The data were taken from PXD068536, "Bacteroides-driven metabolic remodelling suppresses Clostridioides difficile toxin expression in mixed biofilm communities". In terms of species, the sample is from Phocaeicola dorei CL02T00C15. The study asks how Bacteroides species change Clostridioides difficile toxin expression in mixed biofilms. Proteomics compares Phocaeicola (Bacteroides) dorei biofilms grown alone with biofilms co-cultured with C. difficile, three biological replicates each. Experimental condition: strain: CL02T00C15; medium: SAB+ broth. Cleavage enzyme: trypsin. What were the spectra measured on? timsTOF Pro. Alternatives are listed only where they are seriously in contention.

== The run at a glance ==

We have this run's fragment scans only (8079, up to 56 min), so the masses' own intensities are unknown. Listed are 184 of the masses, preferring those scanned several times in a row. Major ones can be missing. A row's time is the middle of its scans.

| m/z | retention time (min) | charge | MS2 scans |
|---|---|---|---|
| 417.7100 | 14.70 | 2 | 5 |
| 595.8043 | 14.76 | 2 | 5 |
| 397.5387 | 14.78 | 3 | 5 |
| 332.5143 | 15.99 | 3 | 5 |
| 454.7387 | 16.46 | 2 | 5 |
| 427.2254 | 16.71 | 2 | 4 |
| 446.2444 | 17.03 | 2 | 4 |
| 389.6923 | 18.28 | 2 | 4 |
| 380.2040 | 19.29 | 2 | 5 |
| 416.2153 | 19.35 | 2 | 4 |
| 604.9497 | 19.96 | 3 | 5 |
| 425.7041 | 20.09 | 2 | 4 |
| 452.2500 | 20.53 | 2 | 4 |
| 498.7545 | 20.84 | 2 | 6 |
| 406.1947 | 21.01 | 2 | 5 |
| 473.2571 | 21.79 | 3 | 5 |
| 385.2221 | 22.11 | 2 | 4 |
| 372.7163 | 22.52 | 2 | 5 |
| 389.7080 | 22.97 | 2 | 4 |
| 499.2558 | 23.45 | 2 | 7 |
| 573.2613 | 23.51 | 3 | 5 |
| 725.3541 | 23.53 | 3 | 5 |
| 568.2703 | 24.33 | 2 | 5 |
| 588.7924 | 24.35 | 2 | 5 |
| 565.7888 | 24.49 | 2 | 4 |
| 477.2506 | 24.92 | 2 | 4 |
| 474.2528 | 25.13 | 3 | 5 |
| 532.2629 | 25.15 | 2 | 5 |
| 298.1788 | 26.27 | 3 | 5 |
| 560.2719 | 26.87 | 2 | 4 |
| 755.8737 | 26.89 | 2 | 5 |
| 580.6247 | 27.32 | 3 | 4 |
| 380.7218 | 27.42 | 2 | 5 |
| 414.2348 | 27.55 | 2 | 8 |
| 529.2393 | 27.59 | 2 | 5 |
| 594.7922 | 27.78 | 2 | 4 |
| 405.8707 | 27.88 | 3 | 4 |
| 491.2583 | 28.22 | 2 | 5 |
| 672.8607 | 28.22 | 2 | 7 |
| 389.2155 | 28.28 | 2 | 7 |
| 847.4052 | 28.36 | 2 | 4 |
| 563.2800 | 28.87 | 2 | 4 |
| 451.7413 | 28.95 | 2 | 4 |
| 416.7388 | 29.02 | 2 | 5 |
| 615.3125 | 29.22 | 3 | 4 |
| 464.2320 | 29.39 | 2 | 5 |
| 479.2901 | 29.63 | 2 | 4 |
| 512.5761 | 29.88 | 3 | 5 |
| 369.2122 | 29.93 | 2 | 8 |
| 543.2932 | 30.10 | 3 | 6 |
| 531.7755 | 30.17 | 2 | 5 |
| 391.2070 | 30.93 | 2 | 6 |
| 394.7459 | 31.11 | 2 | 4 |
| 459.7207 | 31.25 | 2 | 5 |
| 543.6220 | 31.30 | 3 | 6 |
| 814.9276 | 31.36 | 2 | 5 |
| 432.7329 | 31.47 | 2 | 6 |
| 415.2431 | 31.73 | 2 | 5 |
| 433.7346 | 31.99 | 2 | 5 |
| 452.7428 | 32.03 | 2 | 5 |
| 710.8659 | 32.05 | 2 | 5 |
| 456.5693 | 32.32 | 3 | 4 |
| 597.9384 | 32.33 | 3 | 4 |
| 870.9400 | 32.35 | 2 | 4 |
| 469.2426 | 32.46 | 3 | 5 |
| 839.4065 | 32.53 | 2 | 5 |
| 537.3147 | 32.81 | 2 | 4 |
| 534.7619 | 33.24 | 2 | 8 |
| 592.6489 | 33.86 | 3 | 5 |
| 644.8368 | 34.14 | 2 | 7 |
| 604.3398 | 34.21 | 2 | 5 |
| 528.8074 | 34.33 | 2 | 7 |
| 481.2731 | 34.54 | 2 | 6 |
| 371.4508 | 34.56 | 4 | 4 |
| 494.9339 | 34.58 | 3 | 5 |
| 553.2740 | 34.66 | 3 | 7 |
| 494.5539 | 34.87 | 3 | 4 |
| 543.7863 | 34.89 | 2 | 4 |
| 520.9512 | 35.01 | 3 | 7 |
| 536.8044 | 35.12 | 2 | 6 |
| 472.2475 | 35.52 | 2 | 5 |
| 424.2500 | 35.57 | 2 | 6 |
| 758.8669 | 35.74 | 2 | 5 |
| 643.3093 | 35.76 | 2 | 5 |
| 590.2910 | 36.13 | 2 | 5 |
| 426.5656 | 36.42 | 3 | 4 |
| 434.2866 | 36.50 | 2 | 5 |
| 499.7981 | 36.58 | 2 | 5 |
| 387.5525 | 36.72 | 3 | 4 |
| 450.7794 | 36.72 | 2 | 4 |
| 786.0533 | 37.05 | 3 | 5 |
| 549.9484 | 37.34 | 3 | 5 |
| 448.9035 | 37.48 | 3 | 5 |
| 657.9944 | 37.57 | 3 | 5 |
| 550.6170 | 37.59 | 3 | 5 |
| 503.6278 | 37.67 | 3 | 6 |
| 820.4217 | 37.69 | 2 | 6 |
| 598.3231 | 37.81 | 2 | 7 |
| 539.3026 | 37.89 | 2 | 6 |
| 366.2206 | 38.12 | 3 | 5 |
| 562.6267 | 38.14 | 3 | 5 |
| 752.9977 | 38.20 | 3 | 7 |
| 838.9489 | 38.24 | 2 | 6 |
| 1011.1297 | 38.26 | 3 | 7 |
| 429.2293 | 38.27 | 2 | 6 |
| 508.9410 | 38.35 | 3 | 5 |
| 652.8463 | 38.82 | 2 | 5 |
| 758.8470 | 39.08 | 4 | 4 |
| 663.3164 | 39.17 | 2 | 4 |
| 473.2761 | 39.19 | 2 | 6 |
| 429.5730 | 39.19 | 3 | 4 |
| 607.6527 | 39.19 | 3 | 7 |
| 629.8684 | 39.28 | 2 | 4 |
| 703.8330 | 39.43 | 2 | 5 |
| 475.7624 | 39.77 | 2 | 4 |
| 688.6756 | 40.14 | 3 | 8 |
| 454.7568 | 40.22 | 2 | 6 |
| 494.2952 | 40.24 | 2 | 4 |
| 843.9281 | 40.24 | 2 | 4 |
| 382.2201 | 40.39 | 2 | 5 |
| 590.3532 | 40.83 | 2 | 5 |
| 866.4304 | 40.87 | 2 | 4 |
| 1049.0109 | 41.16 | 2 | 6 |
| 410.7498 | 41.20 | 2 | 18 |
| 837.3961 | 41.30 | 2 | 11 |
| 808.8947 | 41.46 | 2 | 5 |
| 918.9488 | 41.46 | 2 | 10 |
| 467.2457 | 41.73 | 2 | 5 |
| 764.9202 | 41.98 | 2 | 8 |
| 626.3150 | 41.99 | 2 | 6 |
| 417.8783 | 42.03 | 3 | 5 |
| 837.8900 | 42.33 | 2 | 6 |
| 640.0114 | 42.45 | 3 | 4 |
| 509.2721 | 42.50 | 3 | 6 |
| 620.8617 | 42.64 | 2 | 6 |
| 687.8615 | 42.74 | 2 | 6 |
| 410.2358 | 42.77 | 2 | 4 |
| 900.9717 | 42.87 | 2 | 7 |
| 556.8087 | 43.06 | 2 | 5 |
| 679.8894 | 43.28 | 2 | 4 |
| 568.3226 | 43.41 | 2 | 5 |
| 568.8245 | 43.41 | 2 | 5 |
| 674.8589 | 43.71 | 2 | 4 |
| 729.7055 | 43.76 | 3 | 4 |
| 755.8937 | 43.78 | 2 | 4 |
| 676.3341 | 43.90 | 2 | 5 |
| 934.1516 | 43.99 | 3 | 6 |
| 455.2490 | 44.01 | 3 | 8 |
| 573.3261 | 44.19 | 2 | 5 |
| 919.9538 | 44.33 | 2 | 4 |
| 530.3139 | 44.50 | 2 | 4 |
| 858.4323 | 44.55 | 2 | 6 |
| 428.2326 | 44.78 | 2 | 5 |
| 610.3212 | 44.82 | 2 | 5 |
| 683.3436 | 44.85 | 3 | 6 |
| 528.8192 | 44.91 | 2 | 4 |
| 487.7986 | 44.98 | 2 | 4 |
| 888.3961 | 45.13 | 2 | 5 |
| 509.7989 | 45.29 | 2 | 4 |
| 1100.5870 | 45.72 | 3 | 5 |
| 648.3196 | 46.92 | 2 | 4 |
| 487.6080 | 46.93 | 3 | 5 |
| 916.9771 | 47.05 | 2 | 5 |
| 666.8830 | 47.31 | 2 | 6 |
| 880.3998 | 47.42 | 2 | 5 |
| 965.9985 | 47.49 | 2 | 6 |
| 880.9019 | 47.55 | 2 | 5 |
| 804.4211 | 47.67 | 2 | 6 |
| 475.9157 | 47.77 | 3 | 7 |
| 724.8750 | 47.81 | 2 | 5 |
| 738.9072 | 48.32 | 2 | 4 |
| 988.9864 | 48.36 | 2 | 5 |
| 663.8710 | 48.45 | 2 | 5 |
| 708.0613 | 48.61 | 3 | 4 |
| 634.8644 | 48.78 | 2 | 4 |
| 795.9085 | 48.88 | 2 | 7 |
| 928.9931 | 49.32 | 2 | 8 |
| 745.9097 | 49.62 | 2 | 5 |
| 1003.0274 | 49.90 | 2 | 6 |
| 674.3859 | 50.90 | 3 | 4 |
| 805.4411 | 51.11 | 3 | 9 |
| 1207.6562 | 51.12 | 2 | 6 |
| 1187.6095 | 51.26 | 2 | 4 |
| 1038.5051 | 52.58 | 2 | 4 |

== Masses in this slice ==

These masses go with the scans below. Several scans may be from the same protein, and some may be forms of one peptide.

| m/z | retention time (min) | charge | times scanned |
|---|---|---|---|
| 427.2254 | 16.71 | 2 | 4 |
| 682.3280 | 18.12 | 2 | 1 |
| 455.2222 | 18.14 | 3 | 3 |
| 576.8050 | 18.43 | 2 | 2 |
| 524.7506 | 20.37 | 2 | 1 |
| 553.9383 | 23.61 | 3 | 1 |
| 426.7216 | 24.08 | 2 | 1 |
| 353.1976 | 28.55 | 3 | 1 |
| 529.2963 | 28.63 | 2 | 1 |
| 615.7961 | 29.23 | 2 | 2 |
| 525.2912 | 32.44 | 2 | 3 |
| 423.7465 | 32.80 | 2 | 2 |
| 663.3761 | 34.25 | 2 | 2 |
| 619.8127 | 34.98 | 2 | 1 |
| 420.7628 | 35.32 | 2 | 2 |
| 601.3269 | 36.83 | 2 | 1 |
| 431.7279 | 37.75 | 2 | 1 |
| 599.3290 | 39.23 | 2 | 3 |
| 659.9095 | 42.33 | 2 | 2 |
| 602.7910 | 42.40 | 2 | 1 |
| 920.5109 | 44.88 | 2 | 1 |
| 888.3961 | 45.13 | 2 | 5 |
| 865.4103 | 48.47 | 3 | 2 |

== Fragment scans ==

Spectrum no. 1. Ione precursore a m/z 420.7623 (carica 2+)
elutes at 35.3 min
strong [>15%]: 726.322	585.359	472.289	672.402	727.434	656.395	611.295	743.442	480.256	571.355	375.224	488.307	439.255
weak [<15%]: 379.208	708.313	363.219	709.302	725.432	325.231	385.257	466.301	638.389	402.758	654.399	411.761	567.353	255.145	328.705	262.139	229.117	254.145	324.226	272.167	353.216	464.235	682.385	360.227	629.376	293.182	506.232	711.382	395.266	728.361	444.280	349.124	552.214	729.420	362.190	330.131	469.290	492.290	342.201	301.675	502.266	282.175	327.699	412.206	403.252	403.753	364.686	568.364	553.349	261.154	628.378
Candidate peptides:
#1 IAAPLLDK [99%]
From: Beta-lactamase (cfxA, A0A4R4GF13)
Fragment annotation: y2 +DK (262.139); y3 +L (375.224); y4 +L (488.307); y5 +P (585.359); y5++ (293.182); y6 +A (656.395); y6++ (328.705); y7 +A (727.434); b4 (353.216); b5 +L (466.301); y5-H2O (567.353); y6-H2O (638.389); precursor-H2O++ (411.761); internal-PLL (324.226); internal-LLD (342.201); internal-APLL (395.266); internal-PLLD (439.255)

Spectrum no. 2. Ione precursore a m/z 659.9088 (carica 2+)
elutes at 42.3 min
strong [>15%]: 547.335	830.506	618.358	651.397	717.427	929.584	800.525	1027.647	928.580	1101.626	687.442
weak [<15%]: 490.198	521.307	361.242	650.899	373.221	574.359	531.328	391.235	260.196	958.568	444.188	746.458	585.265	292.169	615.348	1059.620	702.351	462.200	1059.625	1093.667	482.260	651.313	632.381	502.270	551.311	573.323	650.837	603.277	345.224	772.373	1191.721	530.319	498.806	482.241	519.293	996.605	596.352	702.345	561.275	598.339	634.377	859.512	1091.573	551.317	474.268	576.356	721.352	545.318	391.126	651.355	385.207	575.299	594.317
Candidate peptides:
#1 KYVQLLNVTLK [99%]
From: Uncharacterized protein (CE91St7_28620, A0A076J3A5)
Fragment annotation: y2 +LK (260.196); y3 +T (361.242); y5 +NV (574.359); y6 +L (687.442); y7 +L (800.525); y8 +Q (928.580); y9 +V (1027.647); b2 +KY (292.169); b3 +V (391.235); b4 +Q (519.293); b5 +L (632.381); b7 +LN (859.512); b8 +V (958.568); b9 +T (1059.620); b9++ (530.319); b3-H2O (373.221); b4-NH3 (502.270); b5-NH3 (615.348); b9-H2O++ (521.307); precursor-H2O++ (650.899); precursor-NH3++ (651.397)

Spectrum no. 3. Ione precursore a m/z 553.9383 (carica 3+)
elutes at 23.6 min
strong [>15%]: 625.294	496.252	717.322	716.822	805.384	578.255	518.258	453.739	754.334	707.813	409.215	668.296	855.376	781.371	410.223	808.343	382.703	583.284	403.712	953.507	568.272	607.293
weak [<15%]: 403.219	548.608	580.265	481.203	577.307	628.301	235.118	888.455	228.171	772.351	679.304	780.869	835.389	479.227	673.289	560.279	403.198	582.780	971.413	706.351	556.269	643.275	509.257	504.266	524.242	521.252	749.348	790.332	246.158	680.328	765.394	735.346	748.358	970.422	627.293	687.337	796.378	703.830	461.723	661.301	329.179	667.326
Candidate peptides:
#1 VKPHDLDTEESYAR [99%]
From: DUF4980 domain-containing protein (DWW04_18740, A0A412YWY6)
Fragment annotation: y2 +AR (246.158); y3 +Y (409.215); y4 +S (496.252); y5 +E (625.294); y6 +E (754.334); y7 +T (855.376); y8 +D (970.422); y11++ +HDL (668.296); y12++ +P (716.822); y13++ +K (780.869); b2 +VK (228.171); b5 +PHD (577.307); b7++ +LD (403.219); b8++ +T (453.739); b9++ +E (518.258); b10++ +E (582.780); y4-NH3 (479.227); y5-H2O (607.293); y12-H2O++ (707.813); y13-NH3++ (772.351); b5-NH3 (560.279); b8-H2O (888.455); b9-H2O++ (509.257); internal-PH (235.118); internal-HDLD (481.203); internal-PHDLD (578.255); internal-PHDLDT (679.304); y12++ 13C (717.322); y13++ 13C (781.371)

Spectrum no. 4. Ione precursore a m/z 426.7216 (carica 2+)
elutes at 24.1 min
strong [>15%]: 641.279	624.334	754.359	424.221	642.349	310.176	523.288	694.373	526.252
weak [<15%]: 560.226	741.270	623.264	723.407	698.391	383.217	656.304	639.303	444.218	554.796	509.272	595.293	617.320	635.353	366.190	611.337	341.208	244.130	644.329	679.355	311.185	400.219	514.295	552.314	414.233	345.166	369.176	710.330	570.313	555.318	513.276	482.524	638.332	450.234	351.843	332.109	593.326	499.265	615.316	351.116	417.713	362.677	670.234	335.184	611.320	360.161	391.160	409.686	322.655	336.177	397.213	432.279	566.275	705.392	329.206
Candidate peptides:
#1 EVTVNYK [85%]
From: DUF4980 domain-containing protein (DWW04_18740, A0A412YWY6)
Fragment annotation: y2 +YK (310.176); y3 +N (424.221); y4 +V (523.288); y5 +T (624.334); y6 +V (723.407); y6-H2O (705.392); b5-NH3 (526.252); internal-VTVN (414.233)

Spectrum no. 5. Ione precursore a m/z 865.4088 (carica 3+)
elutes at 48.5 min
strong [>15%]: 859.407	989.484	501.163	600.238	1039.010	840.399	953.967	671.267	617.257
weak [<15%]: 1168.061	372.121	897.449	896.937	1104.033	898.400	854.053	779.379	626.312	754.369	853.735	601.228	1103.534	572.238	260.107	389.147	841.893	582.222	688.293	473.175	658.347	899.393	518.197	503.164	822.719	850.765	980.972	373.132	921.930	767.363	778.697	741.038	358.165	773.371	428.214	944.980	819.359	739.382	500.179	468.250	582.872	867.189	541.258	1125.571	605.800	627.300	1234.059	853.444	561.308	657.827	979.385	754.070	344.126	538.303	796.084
Candidate peptides:
#1 QMEEVANISDYFADKVQSASYAK [99%]
From: Uncharacterized protein (CE91St7_28620, A0A076J3A5)
Fragment annotation: y4 (468.250); y6 +SA (626.312); y7 +Q (754.369); y8 +V (853.444); y12++ (657.827); y13++ +Y (739.382); y15++ +SD (840.399); y16++ +I (896.937); y17++ +N (953.967); y18++ +A (989.484); y19++ +V (1039.010); y20++ +E (1103.534); y21++ +E (1168.061); y22+++ +M (822.719); b2 +QM (260.107); b3 +E (389.147); b4 +E (518.197); b5 +V (617.257); b6 +A (688.293); y18-NH3++ (980.972); b3-NH3 (372.121); b4-H2O (500.179); b4-NH3 (501.163); b5-NH3 (600.238); b6-NH3 (671.267); b8-NH3 (898.400); precursor-H2O+++ (859.407); y20++ 13C (1104.033)

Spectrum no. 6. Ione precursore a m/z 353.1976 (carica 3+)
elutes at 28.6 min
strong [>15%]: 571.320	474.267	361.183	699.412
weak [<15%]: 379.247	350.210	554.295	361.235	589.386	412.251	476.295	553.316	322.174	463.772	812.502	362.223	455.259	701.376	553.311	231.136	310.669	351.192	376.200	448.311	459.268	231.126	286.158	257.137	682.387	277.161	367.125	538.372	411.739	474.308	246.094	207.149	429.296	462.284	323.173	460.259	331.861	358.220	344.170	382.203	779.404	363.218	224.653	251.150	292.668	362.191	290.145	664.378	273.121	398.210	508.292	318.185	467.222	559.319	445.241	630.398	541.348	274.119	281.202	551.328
Candidate peptides:
#1 MNIKPLADR [99%]
From: Co-chaperonin GroES (groS, A0A076J271)
Fragment annotation: y2 +DR (290.145); y3 +A (361.183); y4 +L (474.267); y5 +P (571.320); y5++ (286.158); y6 +K (699.412); y6++ (350.210); y7 +I (812.502); y8++ +N (463.772); b2 +MN (246.094); b5++ +IKP (292.668); y2-NH3 (273.121); y5-H2O (553.311); y5-NH3 (554.295); y5-H2O++ (277.161); y6-NH3 (682.387); y8-NH3++ (455.259)

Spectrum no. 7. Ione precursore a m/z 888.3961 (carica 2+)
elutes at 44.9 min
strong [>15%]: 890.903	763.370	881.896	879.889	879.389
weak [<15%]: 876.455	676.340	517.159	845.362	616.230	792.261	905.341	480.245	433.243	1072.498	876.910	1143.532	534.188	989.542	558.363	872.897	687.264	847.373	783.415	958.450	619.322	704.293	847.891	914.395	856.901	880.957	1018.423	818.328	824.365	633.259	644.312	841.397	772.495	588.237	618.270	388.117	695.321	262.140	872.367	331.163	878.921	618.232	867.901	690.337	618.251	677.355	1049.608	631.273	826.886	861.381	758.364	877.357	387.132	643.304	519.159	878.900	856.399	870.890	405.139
Candidate peptides:
#1 QM[+15.9949]EEVANISDYFADK [99%]
From: Uncharacterized protein (CE91St7_28620, A0A076J3A5)
Fragment annotation: y2 +DK (262.140); y4 +FA (480.245); y5 +Y (643.304); y7 +SD (845.362); y8 +I (958.450); y9 +N (1072.498); y10 +A (1143.532); y14++ (824.365); b3 +QM[+15.9949]E (405.139); b4 +E (534.188); b5 +V (633.259); b6 +A (704.293); b7 +N (818.328); b3-H2O (387.132); b3-NH3 (388.117); b4-NH3 (517.159); b5-NH3 (616.230); b6-NH3 (687.264); b8-NH3 (914.395); precursor-CH4SO++ (856.399); precursor-H2O++ (879.389); precursor-NH3++ (879.889)

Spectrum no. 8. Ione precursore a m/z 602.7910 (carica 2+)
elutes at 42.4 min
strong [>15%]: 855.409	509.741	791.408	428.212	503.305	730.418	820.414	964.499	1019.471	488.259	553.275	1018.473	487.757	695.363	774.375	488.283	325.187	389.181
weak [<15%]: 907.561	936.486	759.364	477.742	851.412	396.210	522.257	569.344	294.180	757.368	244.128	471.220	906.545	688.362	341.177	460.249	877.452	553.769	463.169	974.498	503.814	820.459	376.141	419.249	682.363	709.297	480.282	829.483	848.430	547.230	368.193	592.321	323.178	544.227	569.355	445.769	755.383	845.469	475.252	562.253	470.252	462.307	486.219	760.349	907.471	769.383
Candidate peptides:
#1 SVYPM[+15.9949]MSVFK [50%]
#2 SVYPMM[+15.9949]SVFK [40%]
From: Beta-lactamase (cfxA, A0A4R4GF13)
Fragment annotation under the best match: y2 +FK (294.180); y4 +SV (480.282); y7 +PM[+15.9949]M (855.409); y7++ (428.212); y8 +Y (1018.473); y8++ (509.741); y7-CH4SO (791.408); y7-CH4SO++ (396.210); y8-CH4SO++ (477.742); internal-PM[+15.9949]MS (463.169); y8 13C (1019.471)

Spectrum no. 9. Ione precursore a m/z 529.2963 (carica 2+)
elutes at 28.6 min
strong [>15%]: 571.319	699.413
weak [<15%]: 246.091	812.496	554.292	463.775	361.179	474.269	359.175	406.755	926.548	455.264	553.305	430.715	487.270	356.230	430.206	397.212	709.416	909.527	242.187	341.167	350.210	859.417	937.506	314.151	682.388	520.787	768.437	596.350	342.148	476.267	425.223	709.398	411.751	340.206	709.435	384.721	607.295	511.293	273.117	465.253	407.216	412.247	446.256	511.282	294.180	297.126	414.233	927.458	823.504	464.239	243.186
Same neutral mass as scan 6, in a different charge state and at about the same time. Recurring here: that scan's b2, y3, y4, y5, y6, y6++, y7 and y8++.
Candidate peptides:
#1 MNIKPLADR [99%]
From: Co-chaperonin GroES (groS, A0A076J271)
Fragment annotation: y3 +ADR (361.179); y4 +L (474.269); y5 +P (571.319); y6 +K (699.413); y6++ (350.210); y7 +I (812.496); y7++ (406.755); y8 +N (926.548); y8++ (463.775); b2 +MN (246.091); b3 +I (359.175); b4 +K (487.270); b7 +PLA (768.437); b7++ (384.721); y2-NH3 (273.117); y5-H2O (553.305); y5-NH3 (554.292); y6-NH3 (682.388); y8-NH3 (909.527); y8-NH3++ (455.264); b3-H2O (341.167); b3-NH3 (342.148); b6-H2O++ (340.206); precursor-NH3++ (520.787); internal-IK (242.187); internal-NIK (356.230)

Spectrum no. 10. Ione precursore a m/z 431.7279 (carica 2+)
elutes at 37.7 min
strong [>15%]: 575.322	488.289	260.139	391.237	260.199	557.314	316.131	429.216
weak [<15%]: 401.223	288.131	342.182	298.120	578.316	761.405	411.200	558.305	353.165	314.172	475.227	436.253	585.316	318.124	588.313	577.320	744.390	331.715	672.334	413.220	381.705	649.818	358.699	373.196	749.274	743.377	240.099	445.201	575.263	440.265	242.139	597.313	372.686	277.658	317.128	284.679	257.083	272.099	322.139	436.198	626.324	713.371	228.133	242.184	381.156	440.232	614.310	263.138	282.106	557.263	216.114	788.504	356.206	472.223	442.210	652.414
Candidate peptides:
#1 TWSPMLK [98%]
From: Beta-lactamase (cfxA, A0A4R4GF13)
Fragment annotation: y2 +LK (260.199); y3 +M (391.237); y4 +P (488.289); y5 +S (575.322); y6 +W (761.405); b2 +TW (288.131); b4 +SP (472.223); y2-H2O (242.184); y5-H2O (557.314); y5-NH3 (558.305); y6-H2O (743.377); y6-NH3++ (372.686); a2 (260.139); internal-SPM-H2O (298.120); internal-SPM (316.131); internal-PML (342.182); internal-SPML (429.216)

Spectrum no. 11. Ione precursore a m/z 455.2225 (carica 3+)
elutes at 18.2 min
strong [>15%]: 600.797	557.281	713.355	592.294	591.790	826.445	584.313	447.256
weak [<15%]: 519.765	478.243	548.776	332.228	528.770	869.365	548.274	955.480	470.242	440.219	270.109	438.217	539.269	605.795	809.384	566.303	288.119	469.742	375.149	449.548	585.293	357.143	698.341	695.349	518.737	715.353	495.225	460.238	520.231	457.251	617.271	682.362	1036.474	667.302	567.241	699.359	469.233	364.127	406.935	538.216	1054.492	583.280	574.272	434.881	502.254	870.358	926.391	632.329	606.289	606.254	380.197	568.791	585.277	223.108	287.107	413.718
Candidate peptides:
#1 YSGTELEHDGKK [99%]
From: Co-chaperonin GroES (groS, A0A076J271)
Fragment annotation: y3 +GKK (332.228); y4 +D (447.256); y5 +H (584.313); y6 +E (713.355); y7 +L (826.445); y7++ (413.718); y8 +E (955.480); y8++ (478.243); y9++ +T (528.770); y10++ +G (557.281); y11++ +S (600.797); b5 (538.216); y5-H2O (566.303); y6-H2O (695.349); y8-H2O++ (469.233); y9-H2O++ (519.765); y10-H2O++ (548.274); y10-NH3++ (548.776); y11-H2O++ (591.790); y11-NH3++ (592.294); a2 (223.108); precursor-NH3+++ (449.548); internal-GTE-H2O (270.109); internal-GTE (288.119); internal-SGTE (375.149)

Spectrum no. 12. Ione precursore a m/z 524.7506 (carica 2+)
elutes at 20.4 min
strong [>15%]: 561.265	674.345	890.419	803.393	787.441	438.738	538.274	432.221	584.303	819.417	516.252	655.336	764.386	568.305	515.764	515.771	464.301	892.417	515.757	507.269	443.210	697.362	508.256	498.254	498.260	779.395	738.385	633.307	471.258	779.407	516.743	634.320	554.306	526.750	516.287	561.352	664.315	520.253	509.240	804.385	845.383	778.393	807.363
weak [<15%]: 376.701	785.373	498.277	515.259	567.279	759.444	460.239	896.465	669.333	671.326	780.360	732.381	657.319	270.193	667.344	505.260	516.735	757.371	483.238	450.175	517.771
Candidate peptides:
#1 SASELEQER [90%]
From: Beta-galactosidase (CE91St7_05120, A0AA37KCF1)
Fragment annotation: y3 +QER (432.221); y4 +E (561.265); y5 +L (674.345); y6 +E (803.393); y7 +S (890.419); y5-NH3 (657.319); y6-H2O (785.373)
Probably mixed in: RLPPPPENK [z=2] - b2 (270.193); b4 (464.301); b5 (561.352); y5 (584.303); b7 (787.441)

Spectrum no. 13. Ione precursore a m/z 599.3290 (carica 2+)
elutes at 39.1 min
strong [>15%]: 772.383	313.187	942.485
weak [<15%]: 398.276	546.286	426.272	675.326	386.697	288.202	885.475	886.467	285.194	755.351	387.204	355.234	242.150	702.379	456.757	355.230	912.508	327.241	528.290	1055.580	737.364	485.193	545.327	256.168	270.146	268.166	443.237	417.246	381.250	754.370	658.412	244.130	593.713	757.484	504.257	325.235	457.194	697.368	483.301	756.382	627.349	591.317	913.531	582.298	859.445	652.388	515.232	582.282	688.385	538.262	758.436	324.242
Candidate peptides:
#1 AAIGIPEEELR [99%]
From: Class II fructose-1,6-bisphosphate aldolase (CE91St7_19430, A0A076IW67)
Fragment annotation: y2 +LR (288.202); y3 +E (417.246); y4 +E (546.286); y5 +E (675.326); y6 +P (772.383); y6++ (386.697); y7 +I (885.475); y7++ (443.237); y8 +G (942.485); y9 +I (1055.580); y9++ (528.290); b3 +AAI (256.168); b4 +G (313.187); b5 +I (426.272); y6-H2O (754.370); y6-NH3 (755.351); a4 (285.194); a5 (398.276); internal-AIG (242.150); internal-GIP (268.166); internal-AIGI (355.234); internal-IGIP (381.250)

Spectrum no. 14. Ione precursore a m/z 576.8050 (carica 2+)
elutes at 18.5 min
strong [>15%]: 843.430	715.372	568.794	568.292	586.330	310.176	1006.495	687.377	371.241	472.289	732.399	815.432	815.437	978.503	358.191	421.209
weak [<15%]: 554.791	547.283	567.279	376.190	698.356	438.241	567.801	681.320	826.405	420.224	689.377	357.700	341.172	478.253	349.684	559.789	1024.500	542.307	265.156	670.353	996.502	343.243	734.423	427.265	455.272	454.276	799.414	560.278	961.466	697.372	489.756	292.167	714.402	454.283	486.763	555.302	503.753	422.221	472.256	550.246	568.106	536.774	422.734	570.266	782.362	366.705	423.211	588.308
Candidate peptides:
#1 RTLTNEQYK [99%]
From: Uncharacterized protein (CE91St7_28620, A0A076J3A5)
Fragment annotation: y2 +YK (310.176); y3 +Q (438.241); y4 +E (567.279); y5 +N (681.320); y6 +T (782.362); y8 +TL (996.502); b3 +RTL (371.241); b4 +T (472.289); b5 +N (586.330); b6 +E (715.372); b6++ (358.191); b7 +Q (843.430); b7++ (422.221); b8 +Y (1006.495); b8++ (503.753); y2-H2O (292.167); y3-H2O (420.224); y3-NH3 (421.209); y4-NH3 (550.246); b4-H2O (454.276); b6-H2O (697.372); b6-NH3 (698.356); b7-NH3 (826.405); a3 (343.243); a6 (687.377); a7 (815.437); a8 (978.503); precursor-H2O++ (567.801); precursor-NH3++ (568.292); precursor-NH3++ 13C (568.794)

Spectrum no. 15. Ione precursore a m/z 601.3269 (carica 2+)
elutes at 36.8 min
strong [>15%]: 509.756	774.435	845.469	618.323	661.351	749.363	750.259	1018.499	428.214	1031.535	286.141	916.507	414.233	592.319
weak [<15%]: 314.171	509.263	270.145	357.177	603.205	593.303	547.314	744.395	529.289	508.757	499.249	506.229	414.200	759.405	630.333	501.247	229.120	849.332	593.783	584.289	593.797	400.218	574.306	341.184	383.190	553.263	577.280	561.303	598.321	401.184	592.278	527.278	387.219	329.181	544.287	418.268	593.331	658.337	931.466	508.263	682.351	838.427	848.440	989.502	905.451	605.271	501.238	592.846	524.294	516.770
Candidate peptides:
#1 GLDAALNEAVTK [99%]
From: Large ribosomal subunit protein bL28 (rpmB, A0A076J908)
Fragment annotation: y4 (418.268); y5 +E (547.314); y6 +N (661.351); y7 +L (774.435); y8 +A (845.469); y9 +A (916.507); y10 +D (1031.535); b3 +GLD (286.141); b4 +A (357.177); b5 +A (428.214); y5-H2O (529.289); y8-H2O++ (414.233); a4 (329.181); a5 (400.218); precursor-H2O++ (592.319); internal-NEAV (414.200)

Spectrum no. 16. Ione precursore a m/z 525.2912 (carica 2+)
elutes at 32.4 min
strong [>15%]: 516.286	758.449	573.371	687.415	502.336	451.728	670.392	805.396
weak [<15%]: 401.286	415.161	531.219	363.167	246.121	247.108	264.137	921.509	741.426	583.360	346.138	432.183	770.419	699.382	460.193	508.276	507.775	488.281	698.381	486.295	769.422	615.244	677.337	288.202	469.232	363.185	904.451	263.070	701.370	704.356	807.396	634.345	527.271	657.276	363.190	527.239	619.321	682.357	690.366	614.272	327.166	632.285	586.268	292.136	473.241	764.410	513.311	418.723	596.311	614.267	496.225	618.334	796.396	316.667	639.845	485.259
Candidate peptides:
#1 QYANATLLR [99%]
From: Class II fructose-1,6-bisphosphate aldolase (CE91St7_19430, A0A076IW67)
Fragment annotation: y2 +LR (288.202); y3 +L (401.286); y4 +T (502.336); y5 +A (573.371); y6 +N (687.415); y7 +A (758.449); y8 +Y (921.509); b3 +QYA (363.167); y6-NH3 (670.392); y7-NH3 (741.426); b3-NH3 (346.138); b5-NH3 (531.219); a2 (264.137); precursor-H2O++ (516.286)

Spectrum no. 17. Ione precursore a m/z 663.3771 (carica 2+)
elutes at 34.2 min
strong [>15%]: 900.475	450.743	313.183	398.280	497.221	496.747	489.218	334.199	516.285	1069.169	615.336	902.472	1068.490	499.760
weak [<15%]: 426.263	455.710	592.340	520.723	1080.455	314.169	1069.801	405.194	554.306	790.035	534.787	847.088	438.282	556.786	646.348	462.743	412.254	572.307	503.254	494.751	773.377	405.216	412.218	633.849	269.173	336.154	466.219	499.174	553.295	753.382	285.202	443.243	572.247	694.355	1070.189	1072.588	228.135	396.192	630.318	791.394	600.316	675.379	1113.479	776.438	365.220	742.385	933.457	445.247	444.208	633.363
Compared with scan 13, the neutral mass is about 128.10 Da heavier. The peaks in common include scan 13's b4 and b5. Moved by the same mass, divided by the ion's charge: that scan's y6 to 900.475 (y7 here), y6++ to 450.743 (y7++ here), y9++ to 592.340 (y10++ here).
Candidate peptides:
#1 AAIGIPEEELRK [90%]
From: Class II fructose-1,6-bisphosphate aldolase (CE91St7_19430, A0A076IW67)
Fragment annotation: y7 (900.475); y7++ (450.743); y10++ +IGI (592.340); b4 (313.183); b5 +I (426.263); y2-H2O (285.202)

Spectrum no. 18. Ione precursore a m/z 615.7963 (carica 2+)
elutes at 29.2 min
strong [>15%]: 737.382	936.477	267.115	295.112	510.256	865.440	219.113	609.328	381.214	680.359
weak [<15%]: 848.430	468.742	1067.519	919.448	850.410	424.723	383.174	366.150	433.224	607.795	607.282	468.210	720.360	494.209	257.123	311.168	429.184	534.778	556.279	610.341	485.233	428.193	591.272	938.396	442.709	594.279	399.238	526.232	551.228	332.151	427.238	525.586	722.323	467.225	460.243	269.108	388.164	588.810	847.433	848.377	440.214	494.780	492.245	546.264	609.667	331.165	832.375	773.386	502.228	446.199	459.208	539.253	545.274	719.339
Candidate peptides:
#1 YMAQGAVEYAK [99%]
From: Class II fructose-1,6-bisphosphate aldolase (CE91St7_19430, A0A076IW67)
Fragment annotation: y3 +YAK (381.214); y4 +E (510.256); y5 +V (609.328); y6 +A (680.359); y7 +G (737.382); y8 +Q (865.440); y8++ (433.224); y9 +A (936.477); y9++ (468.742); y10 +M (1067.519); b2 +YM (295.112); b3 +A (366.150); b4 +Q (494.209); b5 +G (551.228); y4-H2O (492.245); y7-NH3 (720.360); y8-H2O (847.433); y9-NH3 (919.448); a2 (267.115); precursor-NH3++ (607.282); internal-AQG (257.123); internal-MAQG (388.164)

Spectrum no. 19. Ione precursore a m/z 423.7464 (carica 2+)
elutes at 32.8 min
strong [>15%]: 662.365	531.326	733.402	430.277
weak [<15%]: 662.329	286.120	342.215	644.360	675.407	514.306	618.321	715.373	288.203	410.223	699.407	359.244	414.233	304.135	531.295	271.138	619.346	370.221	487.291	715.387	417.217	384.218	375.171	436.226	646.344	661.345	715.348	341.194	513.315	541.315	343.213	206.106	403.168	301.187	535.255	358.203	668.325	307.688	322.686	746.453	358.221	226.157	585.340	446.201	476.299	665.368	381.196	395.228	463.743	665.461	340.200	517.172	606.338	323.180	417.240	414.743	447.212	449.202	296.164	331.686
Candidate peptides:
#1 LAMTAAIR [99%]
From: a variant or close relative of Class II fructose-1,6-bisphosphate aldolase (CE91St7_19430, A0A076IW67)
Fragment annotation: y2 +IR (288.203); y3 +A (359.244); y4 +A (430.277); y5 +T (531.326); y6 +M (662.365); y6++ (331.686); y7 +A (733.402); b4 (417.217); y3-NH3 (342.215); y5-H2O (513.315); y6-H2O (644.360); y7-H2O (715.387); y7-H2O++ (358.203); precursor-H2O++ (414.743); internal-AMT-H2O (286.120); internal-AMT (304.135); internal-AMTA (375.171)

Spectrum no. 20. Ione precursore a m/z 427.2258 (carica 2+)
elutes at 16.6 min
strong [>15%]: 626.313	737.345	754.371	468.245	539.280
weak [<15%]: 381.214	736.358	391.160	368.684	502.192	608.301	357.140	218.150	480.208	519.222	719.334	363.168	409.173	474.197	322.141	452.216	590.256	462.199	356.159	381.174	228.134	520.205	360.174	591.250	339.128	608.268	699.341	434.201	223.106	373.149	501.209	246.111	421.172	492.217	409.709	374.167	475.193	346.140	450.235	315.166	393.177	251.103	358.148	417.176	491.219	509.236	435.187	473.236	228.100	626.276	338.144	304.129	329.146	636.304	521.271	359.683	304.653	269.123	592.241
Compared with scan 5, the neutral mass is about 1740.77 Da lighter. The peaks in common include that scan's y4, y6 and y7.
Candidate peptides:
#1 VQSASYAK [99%]
From: Uncharacterized protein (CE91St7_28620, A0A076J3A5)
Fragment annotation: y2 +AK (218.150); y3 +Y (381.214); y4 +S (468.245); y5 +A (539.280); y6 +S (626.313); y7 +Q (754.371); b2 +VQ (228.134); b3 +S (315.166); b5 +AS (473.236); b6 +Y (636.304); y4-H2O (450.235); y5-H2O (521.271); y6-H2O (608.301); y6-H2O++ (304.653); y7-H2O (736.358); y7-NH3 (737.345); y7-H2O++ (368.684); internal-SY-CO (223.106); internal-SY (251.103); internal-ASY-H2O (304.129); internal-ASY (322.141); internal-QSAS (374.167); internal-ASYA (393.177); internal-SASY (409.173)

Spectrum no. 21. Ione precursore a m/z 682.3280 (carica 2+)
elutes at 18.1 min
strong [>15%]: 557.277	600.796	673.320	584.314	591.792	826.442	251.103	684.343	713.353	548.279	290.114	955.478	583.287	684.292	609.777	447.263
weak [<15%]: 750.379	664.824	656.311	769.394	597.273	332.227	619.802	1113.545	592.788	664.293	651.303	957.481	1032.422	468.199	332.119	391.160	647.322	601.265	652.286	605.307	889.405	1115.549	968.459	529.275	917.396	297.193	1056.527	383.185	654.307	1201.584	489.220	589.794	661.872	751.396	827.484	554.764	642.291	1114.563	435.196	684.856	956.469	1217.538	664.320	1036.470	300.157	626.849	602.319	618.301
Same neutral mass as scan 11, in a different charge state and at about the same time. The peaks in common include that scan's y3, y5, y6, y7, y8, y10++ and y11++.
Candidate peptides:
#1 YSGTELEHDGKK [99%]
From: Co-chaperonin GroES (groS, A0A076J271)
Fragment annotation: y3 +GKK (332.227); y5 +HD (584.314); y6 +E (713.353); y7 +L (826.442); y8 +E (955.478); y9 +T (1056.527); y10 +G (1113.545); y10++ (557.277); y11++ +S (600.796); b2 +YS (251.103); b6 (651.303); b8 +EH (917.396); b9 +D (1032.422); b11 +GK (1217.538); y10-H2O++ (548.279); y11-H2O++ (591.792); b3-H2O (290.114); b4-H2O (391.160); a8 (889.405); precursor-H2O++ (673.320)

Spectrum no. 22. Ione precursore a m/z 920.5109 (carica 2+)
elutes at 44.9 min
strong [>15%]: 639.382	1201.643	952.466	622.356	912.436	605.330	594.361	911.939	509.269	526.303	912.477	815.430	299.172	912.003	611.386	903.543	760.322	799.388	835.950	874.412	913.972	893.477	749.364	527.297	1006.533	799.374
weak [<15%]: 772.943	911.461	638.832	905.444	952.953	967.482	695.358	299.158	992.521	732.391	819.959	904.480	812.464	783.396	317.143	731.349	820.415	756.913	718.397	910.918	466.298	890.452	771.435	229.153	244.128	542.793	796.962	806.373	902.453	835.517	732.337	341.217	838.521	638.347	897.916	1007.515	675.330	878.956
Candidate peptides:
#1 IGQLNLPVTGEITTGQAK [90%]
From: Periplasmic beta-glucosidase (bglX, A0AB35C751)
Fragment annotation: y6 (605.330); y9 +GEI (904.480); y12 +PVT (1201.643); y15++ +LNL (771.435); b3 +IGQ (299.172); b5 +LN (526.303); b6 +L (639.382); b8 +PV (835.517); b5-NH3 (509.269); b6-NH3 (622.356); precursor-NH3++ (912.003)

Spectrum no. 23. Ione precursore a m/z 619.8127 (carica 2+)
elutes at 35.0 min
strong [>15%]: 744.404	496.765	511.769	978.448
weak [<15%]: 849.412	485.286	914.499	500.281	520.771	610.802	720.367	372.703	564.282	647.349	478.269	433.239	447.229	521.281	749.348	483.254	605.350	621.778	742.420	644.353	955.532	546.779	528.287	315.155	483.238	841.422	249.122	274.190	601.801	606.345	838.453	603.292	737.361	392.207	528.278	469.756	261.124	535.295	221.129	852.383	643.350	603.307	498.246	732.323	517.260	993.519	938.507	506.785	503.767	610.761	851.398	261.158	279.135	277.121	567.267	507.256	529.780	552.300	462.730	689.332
Candidate peptides:
#1 LFEEGVMSAQK [75%]
From: Biotin/lipoyl-binding protein (CE91St7_02960, A0A076IT00), if the peptide is right
Fragment annotation: y4 (433.239); y5 +M (564.282); y7 +GV (720.367); y8 +E (849.412); y9 +E (978.448); b2 +LF (261.158); precursor-H2O++ (610.802)

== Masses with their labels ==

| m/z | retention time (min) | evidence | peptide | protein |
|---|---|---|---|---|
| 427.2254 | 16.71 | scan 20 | VQSASYAK | Uncharacterized protein (A0A076J3A5) |
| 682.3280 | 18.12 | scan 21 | YSGTELEHDGKK | groS |
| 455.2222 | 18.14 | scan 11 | YSGTELEHDGKK | groS |
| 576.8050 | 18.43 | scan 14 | RTLTNEQYK | Uncharacterized protein (A0A076J3A5) |
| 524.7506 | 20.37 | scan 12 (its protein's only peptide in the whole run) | SASELEQER | Beta-galactosidase (A0AA37KCF1) (rests on one peptide) |
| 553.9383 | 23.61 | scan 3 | VKPHDLDTEESYAR | DUF4980 domain-containing protein (A0A412YWY6) |
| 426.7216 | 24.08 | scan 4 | EVTVNYK | DUF4980 domain-containing protein (A0A412YWY6) |
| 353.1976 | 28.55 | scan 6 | MNIKPLADR | groS |
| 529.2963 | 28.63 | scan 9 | MNIKPLADR | groS |
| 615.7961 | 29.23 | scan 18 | YMAQGAVEYAK | Class II fructose-1,6-bisphosphate aldolase (A0A076IW67) |
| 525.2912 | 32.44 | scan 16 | QYANATLLR | Class II fructose-1,6-bisphosphate aldolase (A0A076IW67) |
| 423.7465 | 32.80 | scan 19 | LAMTAAIR | a variant or close relative of Class II fructose-1,6-bisphosphate aldolase (A0A076IW67) |
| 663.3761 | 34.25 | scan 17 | AAIGIPEEELRK | Class II fructose-1,6-bisphosphate aldolase (A0A076IW67) |
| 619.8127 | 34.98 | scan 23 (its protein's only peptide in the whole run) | LFEEGVMSAQK (uncertain) | Biotin/lipoyl-binding protein (A0A076IT00), if the peptide is right (rests on one peptide) |
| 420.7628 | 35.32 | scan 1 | IAAPLLDK | cfxA |
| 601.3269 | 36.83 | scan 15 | GLDAALNEAVTK | rpmB |
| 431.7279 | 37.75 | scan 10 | TWSPMLK | cfxA |
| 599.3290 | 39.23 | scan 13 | AAIGIPEEELR | Class II fructose-1,6-bisphosphate aldolase (A0A076IW67) |
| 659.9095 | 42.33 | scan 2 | KYVQLLNVTLK | Uncharacterized protein (A0A076J3A5) |
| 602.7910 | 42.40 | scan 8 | SVYPM[+15.9949]MSVFK (site uncertain) | cfxA |
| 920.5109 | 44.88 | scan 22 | IGQLNLPVTGEITTGQAK | bglX |
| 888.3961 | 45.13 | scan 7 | QM[+15.9949]EEVANISDYFADK | Uncharacterized protein (A0A076J3A5) |
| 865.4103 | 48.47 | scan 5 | QMEEVANISDYFADKVQSASYAK | Uncharacterized protein (A0A076J3A5) |

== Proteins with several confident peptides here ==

- Scans 1, 8 and 10: 3 peptides of Beta-lactamase (cfxA, A0A4R4GF13). These scans cover residues 77-86, 119-125 and 239-246 of its 321 residues.
- Scans 2, 5, 7, 14 and 20: 5 peptides of Uncharacterized protein (CE91St7_28620, A0A076J3A5). These scans cover residues 48-70 and 91-110 of its 124 residues.
- Scans 3 and 4: 2 peptides of DUF4980 domain-containing protein (DWW04_18740, A0A412YWY6). These scans cover residues 532-545 and 548-554 of its 627 residues.
- Scans 6, 9, 11 and 21: 2 peptides of Co-chaperonin GroES (groS, A0A076J271). These scans cover residues 1-9 and 65-76 of its 90 residues.
- Scans 13, 16, 17, 18 and 19: 5 peptides of Class II fructose-1,6-bisphosphate aldolase (CE91St7_19430, A0A076IW67) or of its close relatives.